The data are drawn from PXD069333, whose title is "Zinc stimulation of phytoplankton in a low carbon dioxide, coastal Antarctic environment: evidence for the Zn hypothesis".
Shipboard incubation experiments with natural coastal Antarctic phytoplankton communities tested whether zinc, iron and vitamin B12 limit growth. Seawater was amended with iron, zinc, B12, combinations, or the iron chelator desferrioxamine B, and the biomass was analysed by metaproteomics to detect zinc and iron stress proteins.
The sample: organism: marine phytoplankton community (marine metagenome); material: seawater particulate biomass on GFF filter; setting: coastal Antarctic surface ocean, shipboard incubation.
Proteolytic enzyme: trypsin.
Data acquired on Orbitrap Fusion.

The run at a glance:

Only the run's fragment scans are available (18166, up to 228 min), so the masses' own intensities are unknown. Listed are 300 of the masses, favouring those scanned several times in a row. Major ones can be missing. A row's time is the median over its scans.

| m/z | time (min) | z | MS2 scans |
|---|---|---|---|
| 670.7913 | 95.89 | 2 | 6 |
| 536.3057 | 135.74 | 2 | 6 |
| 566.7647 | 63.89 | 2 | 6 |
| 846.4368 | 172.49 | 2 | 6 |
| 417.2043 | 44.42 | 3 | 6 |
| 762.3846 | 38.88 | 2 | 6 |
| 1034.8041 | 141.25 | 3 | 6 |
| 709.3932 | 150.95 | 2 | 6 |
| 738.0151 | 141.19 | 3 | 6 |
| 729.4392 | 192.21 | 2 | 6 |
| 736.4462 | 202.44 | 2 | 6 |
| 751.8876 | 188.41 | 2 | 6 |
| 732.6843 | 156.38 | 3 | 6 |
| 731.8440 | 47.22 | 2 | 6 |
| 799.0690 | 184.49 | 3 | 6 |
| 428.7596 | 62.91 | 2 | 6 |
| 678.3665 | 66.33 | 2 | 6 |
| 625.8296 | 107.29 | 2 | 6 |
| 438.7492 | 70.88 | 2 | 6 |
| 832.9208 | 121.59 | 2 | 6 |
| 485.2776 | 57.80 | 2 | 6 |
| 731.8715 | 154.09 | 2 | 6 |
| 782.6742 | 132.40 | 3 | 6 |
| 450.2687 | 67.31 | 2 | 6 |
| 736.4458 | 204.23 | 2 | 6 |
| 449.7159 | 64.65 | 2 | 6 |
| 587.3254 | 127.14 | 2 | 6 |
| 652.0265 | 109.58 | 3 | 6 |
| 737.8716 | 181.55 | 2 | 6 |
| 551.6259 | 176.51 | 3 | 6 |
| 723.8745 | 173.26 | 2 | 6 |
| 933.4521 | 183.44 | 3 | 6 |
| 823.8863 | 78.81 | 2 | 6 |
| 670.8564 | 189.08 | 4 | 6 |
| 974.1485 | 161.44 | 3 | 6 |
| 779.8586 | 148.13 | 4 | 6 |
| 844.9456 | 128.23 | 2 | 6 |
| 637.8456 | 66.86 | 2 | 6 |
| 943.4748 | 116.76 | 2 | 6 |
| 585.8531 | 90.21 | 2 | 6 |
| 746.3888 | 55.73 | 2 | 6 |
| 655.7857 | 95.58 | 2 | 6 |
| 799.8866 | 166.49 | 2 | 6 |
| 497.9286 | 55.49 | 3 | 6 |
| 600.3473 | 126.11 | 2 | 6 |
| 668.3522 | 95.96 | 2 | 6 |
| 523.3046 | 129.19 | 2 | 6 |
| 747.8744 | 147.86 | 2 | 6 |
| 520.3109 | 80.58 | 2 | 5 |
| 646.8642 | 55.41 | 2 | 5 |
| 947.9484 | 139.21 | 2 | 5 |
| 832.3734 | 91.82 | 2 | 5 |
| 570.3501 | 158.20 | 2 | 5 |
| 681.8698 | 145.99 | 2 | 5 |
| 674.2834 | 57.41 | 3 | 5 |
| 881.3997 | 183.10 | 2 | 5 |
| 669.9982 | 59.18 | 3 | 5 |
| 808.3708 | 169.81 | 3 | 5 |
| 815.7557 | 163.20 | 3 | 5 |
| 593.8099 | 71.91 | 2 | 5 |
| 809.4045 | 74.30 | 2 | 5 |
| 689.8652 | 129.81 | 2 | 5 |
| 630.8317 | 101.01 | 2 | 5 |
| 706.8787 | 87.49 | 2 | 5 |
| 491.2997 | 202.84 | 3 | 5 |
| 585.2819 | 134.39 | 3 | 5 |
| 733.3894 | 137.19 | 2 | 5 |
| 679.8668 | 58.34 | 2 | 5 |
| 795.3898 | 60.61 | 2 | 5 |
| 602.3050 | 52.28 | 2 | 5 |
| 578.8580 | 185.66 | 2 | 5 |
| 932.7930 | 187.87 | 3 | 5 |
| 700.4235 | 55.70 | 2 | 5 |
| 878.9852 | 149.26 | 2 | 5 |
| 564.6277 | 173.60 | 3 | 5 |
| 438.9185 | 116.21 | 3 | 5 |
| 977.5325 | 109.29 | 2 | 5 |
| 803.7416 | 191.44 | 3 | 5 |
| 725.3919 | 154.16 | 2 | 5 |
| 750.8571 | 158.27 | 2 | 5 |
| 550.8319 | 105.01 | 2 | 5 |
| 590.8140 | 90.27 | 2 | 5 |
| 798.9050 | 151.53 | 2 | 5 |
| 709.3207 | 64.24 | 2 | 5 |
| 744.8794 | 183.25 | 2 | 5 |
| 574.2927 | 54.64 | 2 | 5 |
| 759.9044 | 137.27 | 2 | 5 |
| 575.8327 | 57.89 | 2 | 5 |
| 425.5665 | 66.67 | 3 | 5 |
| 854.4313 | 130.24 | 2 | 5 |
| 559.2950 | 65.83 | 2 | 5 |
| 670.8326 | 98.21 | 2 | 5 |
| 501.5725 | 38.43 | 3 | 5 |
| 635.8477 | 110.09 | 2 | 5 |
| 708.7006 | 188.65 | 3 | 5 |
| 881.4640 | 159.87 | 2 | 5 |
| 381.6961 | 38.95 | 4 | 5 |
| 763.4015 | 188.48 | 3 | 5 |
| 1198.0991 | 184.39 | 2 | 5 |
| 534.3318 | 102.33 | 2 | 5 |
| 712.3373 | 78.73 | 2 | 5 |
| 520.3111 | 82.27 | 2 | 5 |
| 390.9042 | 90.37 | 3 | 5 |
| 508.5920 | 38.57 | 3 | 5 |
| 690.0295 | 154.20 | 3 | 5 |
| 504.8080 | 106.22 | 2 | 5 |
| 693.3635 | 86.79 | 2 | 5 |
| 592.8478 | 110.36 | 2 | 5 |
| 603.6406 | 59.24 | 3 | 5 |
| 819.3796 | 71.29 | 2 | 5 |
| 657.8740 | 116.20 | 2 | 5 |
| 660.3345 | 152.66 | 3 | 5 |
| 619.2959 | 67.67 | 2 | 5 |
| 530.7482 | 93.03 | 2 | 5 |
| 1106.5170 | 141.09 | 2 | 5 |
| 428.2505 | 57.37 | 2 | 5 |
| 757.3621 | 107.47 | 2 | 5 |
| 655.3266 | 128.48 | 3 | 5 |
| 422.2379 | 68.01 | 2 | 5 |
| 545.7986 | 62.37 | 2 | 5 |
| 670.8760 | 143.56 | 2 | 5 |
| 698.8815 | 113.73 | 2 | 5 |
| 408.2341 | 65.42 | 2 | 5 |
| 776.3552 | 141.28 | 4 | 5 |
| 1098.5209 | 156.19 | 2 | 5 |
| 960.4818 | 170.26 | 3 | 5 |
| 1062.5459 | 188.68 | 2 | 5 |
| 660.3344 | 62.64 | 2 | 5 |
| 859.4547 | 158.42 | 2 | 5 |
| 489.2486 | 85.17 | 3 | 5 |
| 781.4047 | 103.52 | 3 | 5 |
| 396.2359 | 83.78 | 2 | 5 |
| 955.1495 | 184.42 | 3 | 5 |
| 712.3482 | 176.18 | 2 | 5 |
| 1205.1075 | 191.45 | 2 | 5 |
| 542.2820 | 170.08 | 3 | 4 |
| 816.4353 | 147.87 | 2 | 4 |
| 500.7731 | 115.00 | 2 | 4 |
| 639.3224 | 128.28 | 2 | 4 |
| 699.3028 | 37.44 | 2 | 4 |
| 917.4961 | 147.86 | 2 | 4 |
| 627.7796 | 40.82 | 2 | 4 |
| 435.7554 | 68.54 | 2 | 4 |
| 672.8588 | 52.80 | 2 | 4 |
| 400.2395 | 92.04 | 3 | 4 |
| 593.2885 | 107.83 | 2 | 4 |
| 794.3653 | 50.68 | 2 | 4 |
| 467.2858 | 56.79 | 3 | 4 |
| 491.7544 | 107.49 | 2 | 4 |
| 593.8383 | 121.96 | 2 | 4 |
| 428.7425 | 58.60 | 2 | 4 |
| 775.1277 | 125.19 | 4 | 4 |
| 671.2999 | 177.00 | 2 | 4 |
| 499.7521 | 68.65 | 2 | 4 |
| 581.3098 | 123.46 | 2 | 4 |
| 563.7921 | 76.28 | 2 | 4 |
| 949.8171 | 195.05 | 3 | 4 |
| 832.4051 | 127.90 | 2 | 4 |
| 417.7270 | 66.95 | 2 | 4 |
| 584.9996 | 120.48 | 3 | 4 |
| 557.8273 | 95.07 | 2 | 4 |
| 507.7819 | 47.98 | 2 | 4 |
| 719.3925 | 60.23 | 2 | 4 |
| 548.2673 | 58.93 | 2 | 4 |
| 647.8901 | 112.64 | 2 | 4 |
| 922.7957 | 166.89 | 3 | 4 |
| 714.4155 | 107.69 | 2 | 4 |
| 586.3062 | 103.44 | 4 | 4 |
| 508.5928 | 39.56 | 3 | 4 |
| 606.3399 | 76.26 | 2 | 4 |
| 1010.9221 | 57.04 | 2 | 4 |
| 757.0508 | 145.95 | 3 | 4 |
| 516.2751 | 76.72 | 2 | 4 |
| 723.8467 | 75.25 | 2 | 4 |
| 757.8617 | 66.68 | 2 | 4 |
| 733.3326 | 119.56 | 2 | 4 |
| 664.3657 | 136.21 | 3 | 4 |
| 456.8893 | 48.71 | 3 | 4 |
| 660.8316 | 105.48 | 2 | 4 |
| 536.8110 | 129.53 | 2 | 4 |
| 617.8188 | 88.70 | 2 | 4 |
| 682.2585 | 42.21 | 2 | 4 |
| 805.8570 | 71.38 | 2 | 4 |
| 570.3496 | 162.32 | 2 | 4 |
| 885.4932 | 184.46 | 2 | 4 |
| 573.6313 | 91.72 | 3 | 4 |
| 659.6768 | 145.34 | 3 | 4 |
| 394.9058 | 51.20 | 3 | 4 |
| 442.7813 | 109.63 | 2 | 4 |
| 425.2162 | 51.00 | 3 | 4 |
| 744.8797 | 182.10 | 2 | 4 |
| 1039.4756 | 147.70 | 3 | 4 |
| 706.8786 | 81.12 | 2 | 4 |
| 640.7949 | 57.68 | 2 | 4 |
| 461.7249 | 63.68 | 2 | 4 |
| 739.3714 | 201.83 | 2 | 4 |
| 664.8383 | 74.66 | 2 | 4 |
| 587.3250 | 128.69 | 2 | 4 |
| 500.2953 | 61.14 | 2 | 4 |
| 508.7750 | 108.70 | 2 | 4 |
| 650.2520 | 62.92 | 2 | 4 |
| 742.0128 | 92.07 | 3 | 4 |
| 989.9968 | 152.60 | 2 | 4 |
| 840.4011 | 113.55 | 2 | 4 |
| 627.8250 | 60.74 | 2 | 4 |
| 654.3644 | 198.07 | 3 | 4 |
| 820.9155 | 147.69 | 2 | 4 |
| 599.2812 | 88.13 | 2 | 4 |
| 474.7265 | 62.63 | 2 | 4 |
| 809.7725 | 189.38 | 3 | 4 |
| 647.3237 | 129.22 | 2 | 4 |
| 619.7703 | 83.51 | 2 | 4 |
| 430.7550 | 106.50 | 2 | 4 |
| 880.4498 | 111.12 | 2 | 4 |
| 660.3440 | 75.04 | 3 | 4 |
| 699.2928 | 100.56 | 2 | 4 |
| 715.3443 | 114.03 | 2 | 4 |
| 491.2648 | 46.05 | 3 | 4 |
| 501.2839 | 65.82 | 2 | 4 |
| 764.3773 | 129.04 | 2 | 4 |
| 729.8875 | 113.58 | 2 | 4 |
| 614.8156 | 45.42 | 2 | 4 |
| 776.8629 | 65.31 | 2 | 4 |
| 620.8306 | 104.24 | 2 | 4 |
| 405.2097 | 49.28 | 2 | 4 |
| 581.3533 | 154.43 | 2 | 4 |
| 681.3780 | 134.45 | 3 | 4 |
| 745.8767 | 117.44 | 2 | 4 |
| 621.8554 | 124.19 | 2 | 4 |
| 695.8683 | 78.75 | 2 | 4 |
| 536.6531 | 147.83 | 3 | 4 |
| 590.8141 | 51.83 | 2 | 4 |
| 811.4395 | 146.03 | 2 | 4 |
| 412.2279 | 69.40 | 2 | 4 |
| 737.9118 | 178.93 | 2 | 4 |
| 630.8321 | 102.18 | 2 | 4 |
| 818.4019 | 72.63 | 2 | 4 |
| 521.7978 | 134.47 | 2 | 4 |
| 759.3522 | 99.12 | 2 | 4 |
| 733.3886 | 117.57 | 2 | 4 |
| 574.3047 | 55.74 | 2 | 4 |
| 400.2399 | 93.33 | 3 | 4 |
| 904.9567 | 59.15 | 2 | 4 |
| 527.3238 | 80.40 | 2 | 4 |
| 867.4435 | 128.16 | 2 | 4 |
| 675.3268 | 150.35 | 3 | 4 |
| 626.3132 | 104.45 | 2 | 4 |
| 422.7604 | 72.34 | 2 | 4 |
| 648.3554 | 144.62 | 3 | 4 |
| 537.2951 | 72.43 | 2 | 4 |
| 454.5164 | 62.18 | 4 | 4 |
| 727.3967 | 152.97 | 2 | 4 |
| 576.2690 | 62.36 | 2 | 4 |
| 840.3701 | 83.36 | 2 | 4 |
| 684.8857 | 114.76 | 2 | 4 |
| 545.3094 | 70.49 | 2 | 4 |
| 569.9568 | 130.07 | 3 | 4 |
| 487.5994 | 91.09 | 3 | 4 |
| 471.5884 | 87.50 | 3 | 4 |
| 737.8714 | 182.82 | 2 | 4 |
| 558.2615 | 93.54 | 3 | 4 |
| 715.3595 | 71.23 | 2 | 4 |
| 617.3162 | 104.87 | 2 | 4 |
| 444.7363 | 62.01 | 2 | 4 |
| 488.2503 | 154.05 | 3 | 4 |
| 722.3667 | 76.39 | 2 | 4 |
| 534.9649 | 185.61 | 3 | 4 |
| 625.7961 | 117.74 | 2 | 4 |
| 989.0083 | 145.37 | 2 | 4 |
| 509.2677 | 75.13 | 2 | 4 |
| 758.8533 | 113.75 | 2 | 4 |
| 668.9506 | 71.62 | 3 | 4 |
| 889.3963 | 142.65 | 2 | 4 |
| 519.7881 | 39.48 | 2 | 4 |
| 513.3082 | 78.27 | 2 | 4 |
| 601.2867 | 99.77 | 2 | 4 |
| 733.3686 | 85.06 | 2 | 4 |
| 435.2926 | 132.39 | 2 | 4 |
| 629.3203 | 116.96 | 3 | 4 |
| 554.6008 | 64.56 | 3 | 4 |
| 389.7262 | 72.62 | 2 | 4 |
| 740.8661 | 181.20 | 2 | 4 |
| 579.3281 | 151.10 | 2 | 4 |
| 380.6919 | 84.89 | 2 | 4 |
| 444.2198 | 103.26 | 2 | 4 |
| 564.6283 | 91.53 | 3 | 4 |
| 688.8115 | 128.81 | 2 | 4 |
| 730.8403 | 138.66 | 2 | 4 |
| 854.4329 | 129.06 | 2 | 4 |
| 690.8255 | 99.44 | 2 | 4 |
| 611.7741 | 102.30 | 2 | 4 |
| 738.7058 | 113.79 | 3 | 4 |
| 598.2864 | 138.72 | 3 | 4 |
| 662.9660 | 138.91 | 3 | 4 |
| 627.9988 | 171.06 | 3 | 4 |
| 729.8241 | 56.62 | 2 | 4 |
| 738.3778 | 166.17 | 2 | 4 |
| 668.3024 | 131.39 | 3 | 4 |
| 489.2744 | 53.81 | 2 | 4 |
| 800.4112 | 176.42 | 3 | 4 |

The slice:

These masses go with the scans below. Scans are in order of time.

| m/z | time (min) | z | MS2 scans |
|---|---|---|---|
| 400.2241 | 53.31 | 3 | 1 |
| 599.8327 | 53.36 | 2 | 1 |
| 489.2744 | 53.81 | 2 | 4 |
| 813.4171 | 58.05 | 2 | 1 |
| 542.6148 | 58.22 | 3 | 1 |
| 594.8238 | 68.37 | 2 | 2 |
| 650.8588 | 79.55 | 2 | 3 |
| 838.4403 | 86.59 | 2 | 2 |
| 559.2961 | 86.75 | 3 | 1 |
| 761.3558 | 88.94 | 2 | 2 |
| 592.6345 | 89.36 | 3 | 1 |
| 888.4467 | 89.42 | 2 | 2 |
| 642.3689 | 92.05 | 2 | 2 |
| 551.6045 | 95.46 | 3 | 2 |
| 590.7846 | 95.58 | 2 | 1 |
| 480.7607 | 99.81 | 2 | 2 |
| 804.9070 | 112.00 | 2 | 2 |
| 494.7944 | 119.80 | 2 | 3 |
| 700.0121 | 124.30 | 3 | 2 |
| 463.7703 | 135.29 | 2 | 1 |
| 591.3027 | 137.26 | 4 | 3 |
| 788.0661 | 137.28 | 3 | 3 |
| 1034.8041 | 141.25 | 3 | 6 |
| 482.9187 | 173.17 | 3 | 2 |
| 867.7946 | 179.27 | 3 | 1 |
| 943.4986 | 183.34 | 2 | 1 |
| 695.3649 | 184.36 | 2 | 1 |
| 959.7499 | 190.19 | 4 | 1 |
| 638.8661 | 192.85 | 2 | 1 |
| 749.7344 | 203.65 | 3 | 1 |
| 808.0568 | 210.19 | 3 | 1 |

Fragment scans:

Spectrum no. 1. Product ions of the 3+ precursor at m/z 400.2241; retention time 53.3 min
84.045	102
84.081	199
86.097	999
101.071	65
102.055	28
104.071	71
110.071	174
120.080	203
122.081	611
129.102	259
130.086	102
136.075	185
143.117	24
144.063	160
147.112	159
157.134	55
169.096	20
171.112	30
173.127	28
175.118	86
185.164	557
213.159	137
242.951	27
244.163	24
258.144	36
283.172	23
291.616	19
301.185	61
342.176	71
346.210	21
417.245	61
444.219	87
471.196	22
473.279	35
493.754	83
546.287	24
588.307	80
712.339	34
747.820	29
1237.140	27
Interpretation: VIVGFHEAAQK
Assignment confidence: 99%
Marked peaks: imm(E-H2O) 84.045, imm(K-NH3) 84.081, imm(L/I) 86.097, imm(Q) 101.071, imm(E) 102.055, imm(H) 110.071, imm(F) 120.080, y1-H2O 129.102, y1-NH3 130.086, y1 147.112, a2 185.164, b2 213.159, y2-NH3 258.144, y6 2+ 342.176, y3 346.210, y4 417.245, y8 2+ 444.219, int(GFHE) 471.196, y9 2+ 493.754, y5 546.287

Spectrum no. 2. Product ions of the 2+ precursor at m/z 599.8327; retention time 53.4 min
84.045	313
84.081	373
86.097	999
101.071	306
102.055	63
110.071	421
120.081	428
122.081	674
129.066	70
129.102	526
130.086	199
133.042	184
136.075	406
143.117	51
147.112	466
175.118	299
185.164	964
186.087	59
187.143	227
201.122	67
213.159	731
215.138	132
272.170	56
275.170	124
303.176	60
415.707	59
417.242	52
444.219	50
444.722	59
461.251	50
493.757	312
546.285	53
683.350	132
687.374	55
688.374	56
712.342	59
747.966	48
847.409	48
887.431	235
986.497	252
Same neutral mass as scan 1, at another charge and at about the same time. Shared peaks include that scan's b2, y1, y4, y5, y8 2+ and y9 2+.
Interpretation: VIVGFHEAAQK
Assignment confidence: 99%
Marked peaks: imm(E-H2O) 84.045, imm(K-NH3) 84.081, imm(L/I) 86.097, imm(Q) 101.071, imm(E) 102.055, imm(H) 110.071, imm(F) 120.081, y1-H2O 129.102, y1-NH3 130.086, y1 147.112, a2 185.164, b2 213.159, y2 275.170, y7 2+ 415.707, y4 417.242, y8 2+ 444.219, y9 2+ 493.757, y5 546.285, y6 683.350, y8 887.431, y9 986.497

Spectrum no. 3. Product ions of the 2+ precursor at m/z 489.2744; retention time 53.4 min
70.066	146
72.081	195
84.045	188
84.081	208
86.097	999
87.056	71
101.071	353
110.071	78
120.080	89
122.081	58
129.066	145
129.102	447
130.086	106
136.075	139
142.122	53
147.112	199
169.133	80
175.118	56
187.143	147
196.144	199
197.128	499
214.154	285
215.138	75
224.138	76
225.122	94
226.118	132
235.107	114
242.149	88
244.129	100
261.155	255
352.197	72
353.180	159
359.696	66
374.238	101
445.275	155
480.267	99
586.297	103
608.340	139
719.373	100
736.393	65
Interpretation: QIQYALNK
Assignment confidence: 99%
Marked peaks: imm(Q-NH3) 84.045, imm(K-NH3) 84.081, imm(L/I) 86.097, imm(N) 87.056, a1 101.071, y1-H2O 129.102, y1-NH3 130.086, imm(Y) 136.075, y1 147.112, a2 214.154, b2-H2O 224.138, b2-NH3 225.122, int(YA) 235.107, b2 242.149, y2-NH3 244.129, y2 261.155, b3-H2O 352.197, b3-NH3 353.180, y3 374.238, y4 445.275, p-H2O 2+ 480.267, b5-H2O 586.297, y5 608.340, y6-NH3 719.373, y6 736.393

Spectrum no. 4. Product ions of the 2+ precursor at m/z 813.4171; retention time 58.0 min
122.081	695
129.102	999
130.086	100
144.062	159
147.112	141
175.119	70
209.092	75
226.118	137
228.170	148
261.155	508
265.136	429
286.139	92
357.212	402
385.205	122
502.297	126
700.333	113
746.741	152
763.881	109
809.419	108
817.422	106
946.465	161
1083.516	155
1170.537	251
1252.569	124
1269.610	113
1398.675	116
Interpretation: VKEVSHEWEQLNK
Assignment confidence: 99%
Marked peaks: y1-H2O 129.102, y1-NH3 130.086, y1 147.112, b2 228.170, y2 261.155, b3 357.212, y4 502.297, y12 2+ 763.881, b7 809.419, y6 817.422, y7 946.465, y8 1083.516, y10 1269.610

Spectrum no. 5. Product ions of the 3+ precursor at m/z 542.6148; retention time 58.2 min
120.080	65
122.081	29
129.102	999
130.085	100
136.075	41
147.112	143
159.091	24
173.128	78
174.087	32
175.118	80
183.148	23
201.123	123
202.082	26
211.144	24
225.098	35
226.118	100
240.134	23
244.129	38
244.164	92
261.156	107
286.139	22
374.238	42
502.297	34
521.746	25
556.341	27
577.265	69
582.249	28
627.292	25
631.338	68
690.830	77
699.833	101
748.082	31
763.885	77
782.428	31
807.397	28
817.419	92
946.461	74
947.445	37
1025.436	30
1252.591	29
Same neutral mass as scan 4, in a different charge state and at about the same time. Shared peaks include that scan's y1, y2, y4, y6, y7 and y12 2+.
Interpretation: VKEVSHEWEQLNK
Assignment confidence: 99%
Marked peaks: y1-H2O 129.102, y1-NH3 130.085, y1 147.112, imm(W) 159.091, b2-NH3 211.144, y2-NH3 244.129, y2 261.156, y3 374.238, y4 502.297, y9-NH3 2+ 577.265, y5 631.338, y11-H2O 2+ 690.830, y11 2+ 699.833, y12 2+ 763.885, y6 817.419, y7 946.461, b10 1252.591

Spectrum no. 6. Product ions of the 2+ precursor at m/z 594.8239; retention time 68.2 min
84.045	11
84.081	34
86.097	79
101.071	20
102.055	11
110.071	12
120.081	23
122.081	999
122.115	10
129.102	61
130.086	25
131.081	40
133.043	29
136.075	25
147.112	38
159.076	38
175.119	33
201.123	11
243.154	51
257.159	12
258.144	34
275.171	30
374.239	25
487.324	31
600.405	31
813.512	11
Interpretation: ASGC(cam)NVLLVQK
Assignment confidence: 99%
Marked peaks: imm(Q-NH3) 84.045, imm(K-NH3) 84.081, imm(L/I) 86.097, imm(Q) 101.071, y1-H2O 129.102, y1-NH3 130.086, a2 131.081, imm(C(cam)) 133.043, y1 147.112, b2 159.076, y2-H2O 257.159, y2-NH3 258.144, y2 275.171, y3 374.239, y4 487.324, y5 600.405, y7 813.512

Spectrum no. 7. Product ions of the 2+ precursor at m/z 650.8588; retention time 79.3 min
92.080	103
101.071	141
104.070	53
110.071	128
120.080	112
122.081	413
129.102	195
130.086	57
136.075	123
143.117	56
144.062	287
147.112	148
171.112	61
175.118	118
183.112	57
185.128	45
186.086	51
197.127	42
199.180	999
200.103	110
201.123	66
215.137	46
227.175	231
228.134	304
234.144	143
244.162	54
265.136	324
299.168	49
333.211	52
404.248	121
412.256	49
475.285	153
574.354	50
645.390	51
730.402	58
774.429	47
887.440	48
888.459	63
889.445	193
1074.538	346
Interpretation: IIGQDEAVAAVSK
Assignment confidence: 99%
Marked peaks: imm(Q) 101.071, y1-H2O 129.102, y1-NH3 130.086, int(IG-CO) 143.117, y1 147.112, int(IG) 171.112, int(GQ) 186.086, a2 199.180, b2 227.175, y2 234.144, int(IGQ) 299.168, y3 333.211, y4 404.248, b4 412.256, y5 475.285, y6 574.354, y7 645.390, y8 774.429, y11 1074.538

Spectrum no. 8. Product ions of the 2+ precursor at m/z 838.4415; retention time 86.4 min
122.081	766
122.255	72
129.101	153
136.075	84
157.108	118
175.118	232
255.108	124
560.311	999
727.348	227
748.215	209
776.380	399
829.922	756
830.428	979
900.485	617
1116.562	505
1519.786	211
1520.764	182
Interpretation: RGPLVVYDTDNGITR
Assignment confidence: 90%
Marked peaks: imm(Y) 136.075, y1-H2O 157.108, y1 175.118, y5 560.311, y7 776.380, p-NH3 2+ 829.922, p-NH3 2+ isotope 830.428, b8 900.485, b10 1116.562, y14 1519.786

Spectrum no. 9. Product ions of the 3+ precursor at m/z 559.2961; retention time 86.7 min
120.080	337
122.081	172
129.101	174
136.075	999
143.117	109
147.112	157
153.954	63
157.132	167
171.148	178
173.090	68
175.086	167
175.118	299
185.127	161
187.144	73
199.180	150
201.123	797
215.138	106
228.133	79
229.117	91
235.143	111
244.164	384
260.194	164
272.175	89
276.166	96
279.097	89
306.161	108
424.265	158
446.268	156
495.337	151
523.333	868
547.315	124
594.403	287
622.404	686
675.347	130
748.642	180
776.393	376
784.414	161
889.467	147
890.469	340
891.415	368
Interpretation: RGPLVVYDTDNGITR
Assignment confidence: 99%
Marked peaks: imm(Y) 136.075, y1 175.118, int(IT-CO) 187.144, int(IT) 215.138, y2 276.166, int(YD) 279.097, b4 424.265, y4 446.268, a5 495.337, b5 523.333, a6 594.403, b6 622.404, y6 675.347, y7 776.393, y8 891.415

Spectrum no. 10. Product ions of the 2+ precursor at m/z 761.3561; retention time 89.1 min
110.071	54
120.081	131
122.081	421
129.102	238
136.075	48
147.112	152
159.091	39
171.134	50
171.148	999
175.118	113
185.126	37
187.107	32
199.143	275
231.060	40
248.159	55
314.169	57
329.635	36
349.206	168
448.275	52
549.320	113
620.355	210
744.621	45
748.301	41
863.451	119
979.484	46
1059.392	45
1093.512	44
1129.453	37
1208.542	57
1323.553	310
Interpretation: VVDDDDGWATVTTK
Assignment confidence: 99%
Marked peaks: y1-H2O 129.102, y1 147.112, imm(W) 159.091, a2 171.148, b2 199.143, int(DD) 231.060, y2 248.159, b3 314.169, y3 349.206, y4 448.275, y5 549.320, y6 620.355, y8 863.451, y10 1093.512, y11 1208.542, y12 1323.553

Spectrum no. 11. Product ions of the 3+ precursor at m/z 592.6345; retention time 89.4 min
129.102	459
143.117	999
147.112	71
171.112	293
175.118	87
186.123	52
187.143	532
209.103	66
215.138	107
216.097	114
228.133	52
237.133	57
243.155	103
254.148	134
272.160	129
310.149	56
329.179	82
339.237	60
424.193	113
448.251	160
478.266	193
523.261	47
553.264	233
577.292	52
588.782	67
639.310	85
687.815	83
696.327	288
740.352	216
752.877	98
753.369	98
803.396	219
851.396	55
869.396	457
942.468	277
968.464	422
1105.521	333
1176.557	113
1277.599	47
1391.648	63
Interpretation: GITINTAHVEYETATR
Assignment confidence: 99%
Marked peaks: a2 143.117, b2 171.112, y1 175.118, int(IT-CO) 187.143, int(AH) 209.103, int(IT) 215.138, int(NT) 216.097, int(IN) 228.133, int(HV) 237.133, b3-H2O 254.148, b3 272.160, int(TAH) 310.149, int(TIN) 329.179, int(NTAH) 424.193, y4 448.251, y9 2+ 553.264, y5 577.292, y10 2+ 588.782, y11 2+ 639.310, y12-NH3 2+ 687.815, y12 2+ 696.327, y6 740.352, y13 2+ 752.877, y14 2+ 803.396, y7 869.396, y8 968.464, y9 1105.521, y10 1176.557, y11 1277.599, y12 1391.648

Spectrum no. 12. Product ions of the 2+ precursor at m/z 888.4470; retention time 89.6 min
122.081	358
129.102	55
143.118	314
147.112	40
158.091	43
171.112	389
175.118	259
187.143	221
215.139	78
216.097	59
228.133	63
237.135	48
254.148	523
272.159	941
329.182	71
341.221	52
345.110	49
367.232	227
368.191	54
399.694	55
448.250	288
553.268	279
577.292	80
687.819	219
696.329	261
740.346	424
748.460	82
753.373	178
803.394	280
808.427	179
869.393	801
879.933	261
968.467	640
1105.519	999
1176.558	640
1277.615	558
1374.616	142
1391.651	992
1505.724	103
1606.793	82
Same neutral mass as scan 11, in a different charge state and at about the same time. The peaks in common include scan 11's y8, y9, y9 2+, y10, y11, y12, y12 2+ and y14 2+.
Interpretation: GITINTAHVEYETATR
Assignment confidence: 99%
Marked peaks: a2 143.118, y1-NH3 158.091, b2 171.112, y1 175.118, int(IT-CO) 187.143, int(IT) 215.139, int(NT) 216.097, int(IN) 228.133, int(HV) 237.135, b3-H2O 254.148, b3 272.159, int(TIN) 329.182, b4-H2O 367.232, y4 448.250, y9 2+ 553.268, y5 577.292, y12-NH3 2+ 687.819, y12 2+ 696.329, y14 2+ 803.394, b8 808.427, y7 869.393, p-NH3 2+ 879.933, y8 968.467, y9 1105.519, y10 1176.558, y11 1277.615, y12-NH3 1374.616, y12 1391.651

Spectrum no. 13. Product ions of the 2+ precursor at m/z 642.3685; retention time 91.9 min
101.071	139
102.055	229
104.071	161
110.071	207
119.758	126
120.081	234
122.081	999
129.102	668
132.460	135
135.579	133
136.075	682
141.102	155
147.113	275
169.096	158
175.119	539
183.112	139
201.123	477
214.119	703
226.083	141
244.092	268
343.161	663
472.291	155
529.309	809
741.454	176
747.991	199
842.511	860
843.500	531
Interpretation: no peptide assigned

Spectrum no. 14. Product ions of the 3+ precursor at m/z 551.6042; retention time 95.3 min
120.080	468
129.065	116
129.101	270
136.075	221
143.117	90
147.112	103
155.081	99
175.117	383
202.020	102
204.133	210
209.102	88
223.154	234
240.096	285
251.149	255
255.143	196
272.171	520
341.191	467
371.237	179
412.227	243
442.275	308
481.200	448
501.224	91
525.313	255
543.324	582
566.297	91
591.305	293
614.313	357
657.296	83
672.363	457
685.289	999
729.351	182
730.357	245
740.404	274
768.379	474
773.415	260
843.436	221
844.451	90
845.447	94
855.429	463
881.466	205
Interpretation: HLDDFGIDSQLAHGK
Assignment confidence: 99%
Marked peaks: imm(F) 120.080, y1-H2O 129.101, y1 147.112, y2 204.133, int(AH) 209.102, a2 223.154, b2 251.149, y3 341.191, y4 412.227, b4 481.200, y5 525.313, a6 657.296, b6 685.289, y7 740.404, y8 855.429

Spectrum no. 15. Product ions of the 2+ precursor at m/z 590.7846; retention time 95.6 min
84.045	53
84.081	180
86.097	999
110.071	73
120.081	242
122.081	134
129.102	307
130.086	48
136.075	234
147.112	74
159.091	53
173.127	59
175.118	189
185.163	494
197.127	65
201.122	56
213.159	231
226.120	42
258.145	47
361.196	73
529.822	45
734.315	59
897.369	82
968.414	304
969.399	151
Interpretation: VIAYDEEWR
Assignment confidence: 99%
Marked peaks: imm(E-H2O) 84.045, imm(L/I) 86.097, imm(Y) 136.075, imm(W) 159.091, y1 175.118, a2 185.163, b2 213.159, y2 361.196, y5 734.315, y6 897.369, y7 968.414

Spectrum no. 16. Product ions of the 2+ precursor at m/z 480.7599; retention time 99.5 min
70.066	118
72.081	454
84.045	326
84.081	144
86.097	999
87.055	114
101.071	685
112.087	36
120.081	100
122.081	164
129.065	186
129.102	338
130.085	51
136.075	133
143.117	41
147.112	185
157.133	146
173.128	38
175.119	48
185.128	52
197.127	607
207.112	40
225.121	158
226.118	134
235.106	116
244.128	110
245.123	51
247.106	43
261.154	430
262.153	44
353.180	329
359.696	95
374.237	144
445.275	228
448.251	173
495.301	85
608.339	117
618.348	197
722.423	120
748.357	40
Against scan 3, this peptide measures about 17.03 Da lighter. Shared peaks include scan 3's y1, y2, y3, y4 and y5. Shifted by that mass: that scan's b2 to 225.121.
Interpretation: (pyro)-QIQYALNK
Assignment confidence: 99%
Marked peaks: a1 84.045, imm(K-NH3) 84.081, imm(L/I) 86.097, imm(N) 87.055, imm(Q) 101.071, y1-H2O 129.102, y1-NH3 130.085, imm(Y) 136.075, y1 147.112, int(AL-CO) 157.133, int(AL) 185.128, a2 197.127, b2-H2O 207.112, b2 225.121, int(YA) 235.106, y2-NH3 244.128, y2 261.154, b3 353.180, y3 374.237, y4 445.275, y5 608.339

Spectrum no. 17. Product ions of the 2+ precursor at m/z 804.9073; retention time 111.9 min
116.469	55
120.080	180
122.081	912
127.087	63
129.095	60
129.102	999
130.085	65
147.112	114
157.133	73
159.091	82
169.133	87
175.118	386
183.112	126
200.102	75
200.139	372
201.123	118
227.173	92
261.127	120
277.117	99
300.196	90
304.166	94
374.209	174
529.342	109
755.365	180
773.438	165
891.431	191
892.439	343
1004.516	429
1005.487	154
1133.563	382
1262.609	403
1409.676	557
Interpretation: AKFEELC(cam)SDLIQR
Assignment confidence: 90%
Marked peaks: imm(F) 120.080, y1 175.118, b2-NH3 183.112, b2 200.139, int(LI) 227.173, int(FE) 277.117, y4 529.342, y7 891.431, y8 1004.516, y9 1133.563, y10 1262.609, y11 1409.676

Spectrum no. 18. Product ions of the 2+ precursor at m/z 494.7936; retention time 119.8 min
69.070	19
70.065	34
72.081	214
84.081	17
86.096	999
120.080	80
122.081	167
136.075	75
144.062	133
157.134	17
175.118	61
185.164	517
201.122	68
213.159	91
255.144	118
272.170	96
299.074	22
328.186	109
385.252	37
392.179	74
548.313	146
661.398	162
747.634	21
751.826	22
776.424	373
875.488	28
Interpretation: IVDLYLPR
Assignment confidence: 99%
Marked peaks: imm(P) 70.065, imm(V) 72.081, imm(L/I) 86.096, imm(Y) 136.075, y1 175.118, a2 185.164, b2 213.159, y2-NH3 255.144, y2 272.170, b3 328.186, y3 385.252, int(DLY) 392.179, y4 548.313, y5 661.398, y6 776.424, y7 875.488

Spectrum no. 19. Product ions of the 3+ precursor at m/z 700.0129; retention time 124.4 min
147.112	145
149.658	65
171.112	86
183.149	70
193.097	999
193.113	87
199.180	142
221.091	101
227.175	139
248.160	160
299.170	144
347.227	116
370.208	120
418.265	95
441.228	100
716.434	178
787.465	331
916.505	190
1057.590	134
Interpretation: GYGFVHYETQEAANLAVTK
Assignment confidence: 90%
Marked peaks: y1 147.112, int(AV) 171.112, a2 193.097, b2 221.091, y2 248.160, int(ANL) 299.170, y3 347.227, int(AANL) 370.208, y4 418.265, y7 716.434, y8 787.465, y9 916.505

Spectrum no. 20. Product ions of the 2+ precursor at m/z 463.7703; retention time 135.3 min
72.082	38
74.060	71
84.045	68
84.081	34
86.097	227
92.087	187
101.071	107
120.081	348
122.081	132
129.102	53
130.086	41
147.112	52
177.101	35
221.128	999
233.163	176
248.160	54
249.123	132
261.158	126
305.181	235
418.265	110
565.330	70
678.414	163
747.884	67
Interpretation: TFLFIGTK
Assignment confidence: 99%
Marked peaks: a1 74.060, imm(K-NH3) 84.081, imm(L/I) 86.097, imm(F) 120.081, y1-H2O 129.102, y1-NH3 130.086, y1 147.112, a2 221.128, int(FL-CO) 233.163, y2 248.160, b2 249.123, int(FL) 261.158, y3 305.181, y4 418.265, y5 565.330, y6 678.414

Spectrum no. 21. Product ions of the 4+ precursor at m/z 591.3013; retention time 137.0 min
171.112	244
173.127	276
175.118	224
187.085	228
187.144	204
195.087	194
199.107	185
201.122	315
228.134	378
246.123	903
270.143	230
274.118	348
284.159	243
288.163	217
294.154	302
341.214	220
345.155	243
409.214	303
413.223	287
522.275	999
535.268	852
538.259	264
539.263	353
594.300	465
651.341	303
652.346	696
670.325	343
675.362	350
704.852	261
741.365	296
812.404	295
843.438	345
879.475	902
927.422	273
Interpretation: GHVVNSVNFPTAVLDAAAADHTR
Assignment confidence: 90%
Marked peaks: y1 175.118, b2 195.087, int(PTA) 270.143, b3 294.154, y3 413.223, b6 594.300, y6 670.325, b7-H2O 675.362, y14 2+ 704.852, y7 741.365, y8 812.404, y9 927.422

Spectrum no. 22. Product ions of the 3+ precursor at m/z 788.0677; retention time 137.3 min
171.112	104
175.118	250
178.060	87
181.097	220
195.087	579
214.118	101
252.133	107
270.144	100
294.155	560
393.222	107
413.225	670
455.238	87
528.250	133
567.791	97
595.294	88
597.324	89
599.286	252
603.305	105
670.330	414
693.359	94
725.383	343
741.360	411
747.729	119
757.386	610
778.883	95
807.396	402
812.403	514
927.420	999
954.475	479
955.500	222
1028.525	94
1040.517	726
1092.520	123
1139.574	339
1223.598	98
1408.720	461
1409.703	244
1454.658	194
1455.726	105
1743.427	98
The same neutral mass as scan 21, at another charge and at about the same time. Shared peaks include scan 21's b2, b3, y1, y3, y6, y7, y8 and y9.
Interpretation: GHVVNSVNFPTAVLDAAAADHTR
Assignment confidence: 99%
Marked peaks: int(AV) 171.112, y1 175.118, b2 195.087, int(VN) 214.118, int(PTA-H2O) 252.133, int(PTA) 270.144, b3 294.155, b4 393.222, y3 413.225, y4 528.250, b11-H2O 2+ 567.791, int(PTAVLD) 597.324, y5 599.286, b12-H2O 2+ 603.305, y6 670.330, b7 693.359, y7 741.360, b8 807.396, y8 812.403, y9 927.420, b9 954.475, y10 1040.517, y11 1139.574, b12 1223.598, y14 1408.720

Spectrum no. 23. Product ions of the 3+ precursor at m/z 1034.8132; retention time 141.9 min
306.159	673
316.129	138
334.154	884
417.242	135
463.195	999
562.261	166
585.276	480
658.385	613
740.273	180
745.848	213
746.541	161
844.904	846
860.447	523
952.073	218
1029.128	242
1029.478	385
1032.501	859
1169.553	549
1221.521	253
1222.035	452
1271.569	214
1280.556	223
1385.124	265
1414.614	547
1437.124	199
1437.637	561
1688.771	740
Interpretation: FWEVVSDEHGIDPTGTYHGDSDLQLER
Assignment confidence: 75%
Alternative assignments: FWEVISDEHGVDPTGTYHGDSDLQLER, probability 15%
More than one sequence is compatible with the scan.
Marked peaks, assuming the first: a2 306.159, int(WE) 316.129, b2 334.154, y3 417.242, b3 463.195, b4 562.261, y10 2+ 585.276, y5 658.385, y13 2+ 745.848, y15 2+ 844.904, y7 860.447, p-NH3 3+ 1029.128, y9 1032.501, y10 1169.553, y22 2+ 1221.521, y25 2+ 1385.124, b12 1414.614, y15 1688.771

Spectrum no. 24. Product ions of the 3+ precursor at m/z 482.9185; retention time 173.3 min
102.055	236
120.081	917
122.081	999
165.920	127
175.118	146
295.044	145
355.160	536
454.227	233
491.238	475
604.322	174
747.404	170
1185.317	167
Interpretation: DPAAVLFEINMAR
Assignment confidence: 90%
Marked peaks: imm(E) 102.055, imm(F) 120.081, y1 175.118, b4 355.160, b5 454.227, y4 491.238, y5 604.322

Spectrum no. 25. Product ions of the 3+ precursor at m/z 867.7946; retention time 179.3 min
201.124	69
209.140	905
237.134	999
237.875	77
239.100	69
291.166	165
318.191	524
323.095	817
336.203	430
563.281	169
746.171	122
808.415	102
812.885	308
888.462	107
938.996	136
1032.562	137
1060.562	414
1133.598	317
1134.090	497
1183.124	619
Interpretation: no reliable match

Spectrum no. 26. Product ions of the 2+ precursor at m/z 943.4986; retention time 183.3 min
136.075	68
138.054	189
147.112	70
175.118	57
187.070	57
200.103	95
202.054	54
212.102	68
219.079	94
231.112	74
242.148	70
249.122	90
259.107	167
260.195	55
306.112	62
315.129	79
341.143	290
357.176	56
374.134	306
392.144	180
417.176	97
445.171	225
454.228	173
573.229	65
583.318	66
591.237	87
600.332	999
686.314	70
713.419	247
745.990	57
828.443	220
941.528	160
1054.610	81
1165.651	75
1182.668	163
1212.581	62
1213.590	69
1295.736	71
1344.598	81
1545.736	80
Interpretation: unassigned

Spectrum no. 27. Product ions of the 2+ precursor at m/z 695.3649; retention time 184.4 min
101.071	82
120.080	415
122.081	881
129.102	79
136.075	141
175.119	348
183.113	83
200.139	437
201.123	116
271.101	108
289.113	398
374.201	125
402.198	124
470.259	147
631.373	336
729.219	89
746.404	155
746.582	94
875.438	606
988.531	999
Interpretation: SSNIIEDLETLR
Assignment confidence: 99%
Marked peaks: y1 175.119, b3-H2O 271.101, b3 289.113, a4 374.201, b4 402.198, int(NIIE) 470.259, y5 631.373, y6 746.404, y7 875.438, y8 988.531

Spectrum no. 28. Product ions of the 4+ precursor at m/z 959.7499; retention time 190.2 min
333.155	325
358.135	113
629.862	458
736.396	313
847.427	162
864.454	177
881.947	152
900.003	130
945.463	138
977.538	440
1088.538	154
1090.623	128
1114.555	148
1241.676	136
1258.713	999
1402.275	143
Interpretation: AFNAGDIAQYEVLVAAHHTQLEAQPALLQNTNFLK
Assignment confidence: 60%
Alternative assignments: something else, probability 40%
Marked peaks: b3 333.155, int(NAGD) 358.135, y11 2+ 629.862, y6 736.396, y7-NH3 847.427, y7 864.454, b18-H2O 2+ 945.463, y8 977.538, y9 1090.623, y11-NH3 1241.676, y11 1258.713

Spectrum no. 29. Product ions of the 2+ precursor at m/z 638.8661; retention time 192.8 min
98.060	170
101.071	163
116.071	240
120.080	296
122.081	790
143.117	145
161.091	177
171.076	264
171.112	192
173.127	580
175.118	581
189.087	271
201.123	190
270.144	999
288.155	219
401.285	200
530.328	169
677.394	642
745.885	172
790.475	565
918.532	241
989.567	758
Interpretation: STVAQLFEILR
Assignment confidence: 99%
Marked peaks: imm(Q) 101.071, imm(F) 120.080, int(VA-CO) 143.117, a2 161.091, b2-H2O 171.076, int(VA) 171.112, int(TV-CO) 173.127, y1 175.118, b2 189.087, int(TV) 201.123, b3-H2O 270.144, b3 288.155, y3 401.285, y4 530.328, y5 677.394, y6 790.475, y7 918.532, y8 989.567

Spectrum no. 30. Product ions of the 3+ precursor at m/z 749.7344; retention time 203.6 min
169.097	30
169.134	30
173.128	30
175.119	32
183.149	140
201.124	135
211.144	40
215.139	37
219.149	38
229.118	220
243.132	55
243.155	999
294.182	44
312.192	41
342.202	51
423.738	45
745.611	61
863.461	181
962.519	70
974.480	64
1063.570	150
Interpretation: VELFEDQLPITVGNFVDLAK
Assignment confidence: 90%
Marked peaks: a2 201.124, b2 229.118, int(PIT-H2O) 294.182, int(PIT) 312.192, b3 342.202, y8 863.461, y9 962.519, b8 974.480, y10 1063.570

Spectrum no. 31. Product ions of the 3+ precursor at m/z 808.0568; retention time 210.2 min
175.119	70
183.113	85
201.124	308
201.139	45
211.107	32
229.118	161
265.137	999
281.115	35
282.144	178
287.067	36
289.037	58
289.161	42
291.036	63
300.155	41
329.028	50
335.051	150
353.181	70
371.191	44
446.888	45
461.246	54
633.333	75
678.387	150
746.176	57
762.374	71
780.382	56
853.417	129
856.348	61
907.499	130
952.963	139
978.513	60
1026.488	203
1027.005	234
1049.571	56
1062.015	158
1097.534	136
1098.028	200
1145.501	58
Interpretation: EVAAFAQFGSDLDAATQYLLNR with a sodium ion in place of a proton (+21.982 Da) (unlocalised)
Assignment confidence: 90%
Marked peaks: y1 175.119, a2 201.124, b2-H2O 211.107, b2 229.118, b3-H2O 282.144, y2 289.161, b3 300.155, b4-H2O 353.181, b4 371.191, y5 678.387, y15 2+ 853.417, y7 907.499, y17 2+ 952.963, y18 2+ 1026.488, y9 1049.571, y19 2+ 1062.015, y20 2+ 1097.534, y20 2+ isotope 1098.028, b11 1145.501

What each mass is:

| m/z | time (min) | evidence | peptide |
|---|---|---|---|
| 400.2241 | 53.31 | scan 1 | VIVGFHEAAQK |
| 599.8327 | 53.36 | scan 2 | VIVGFHEAAQK |
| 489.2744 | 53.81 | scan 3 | QIQYALNK |
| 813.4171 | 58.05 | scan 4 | VKEVSHEWEQLNK |
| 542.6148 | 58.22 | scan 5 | VKEVSHEWEQLNK |
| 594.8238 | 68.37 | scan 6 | ASGC(cam)NVLLVQK |
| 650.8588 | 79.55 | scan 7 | IIGQDEAVAAVSK |
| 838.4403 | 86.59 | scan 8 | RGPLVVYDTDNGITR |
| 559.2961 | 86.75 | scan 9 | RGPLVVYDTDNGITR |
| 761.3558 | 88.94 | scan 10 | VVDDDDGWATVTTK |
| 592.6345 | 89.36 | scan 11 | GITINTAHVEYETATR |
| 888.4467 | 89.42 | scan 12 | GITINTAHVEYETATR |
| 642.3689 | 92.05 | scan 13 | not assigned |
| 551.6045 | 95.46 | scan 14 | HLDDFGIDSQLAHGK |
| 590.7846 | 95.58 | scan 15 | VIAYDEEWR |
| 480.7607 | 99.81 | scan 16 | (pyro)-QIQYALNK |
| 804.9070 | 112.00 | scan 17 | AKFEELC(cam)SDLIQR |
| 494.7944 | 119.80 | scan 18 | IVDLYLPR |
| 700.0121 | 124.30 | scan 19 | GYGFVHYETQEAANLAVTK |
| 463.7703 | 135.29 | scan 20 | TFLFIGTK |
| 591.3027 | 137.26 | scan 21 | GHVVNSVNFPTAVLDAAAADHTR |
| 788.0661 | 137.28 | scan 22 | GHVVNSVNFPTAVLDAAAADHTR |
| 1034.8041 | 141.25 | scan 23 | FWEVVSDEHGIDPTGTYHGDSDLQLER (uncertain) |
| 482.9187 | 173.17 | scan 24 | DPAAVLFEINMAR |
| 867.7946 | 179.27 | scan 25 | not assigned |
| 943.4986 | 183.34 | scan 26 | not assigned |
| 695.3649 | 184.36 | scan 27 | SSNIIEDLETLR |
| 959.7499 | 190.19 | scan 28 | AFNAGDIAQYEVLVAAHHTQLEAQPALLQNTNFLK (uncertain) |
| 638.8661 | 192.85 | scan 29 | STVAQLFEILR |
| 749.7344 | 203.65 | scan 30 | VELFEDQLPITVGNFVDLAK |
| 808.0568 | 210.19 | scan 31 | EVAAFAQFGSDLDAATQYLLNR, carrying a sodium ion in place of a proton (+21.982 Da) at an undetermined site |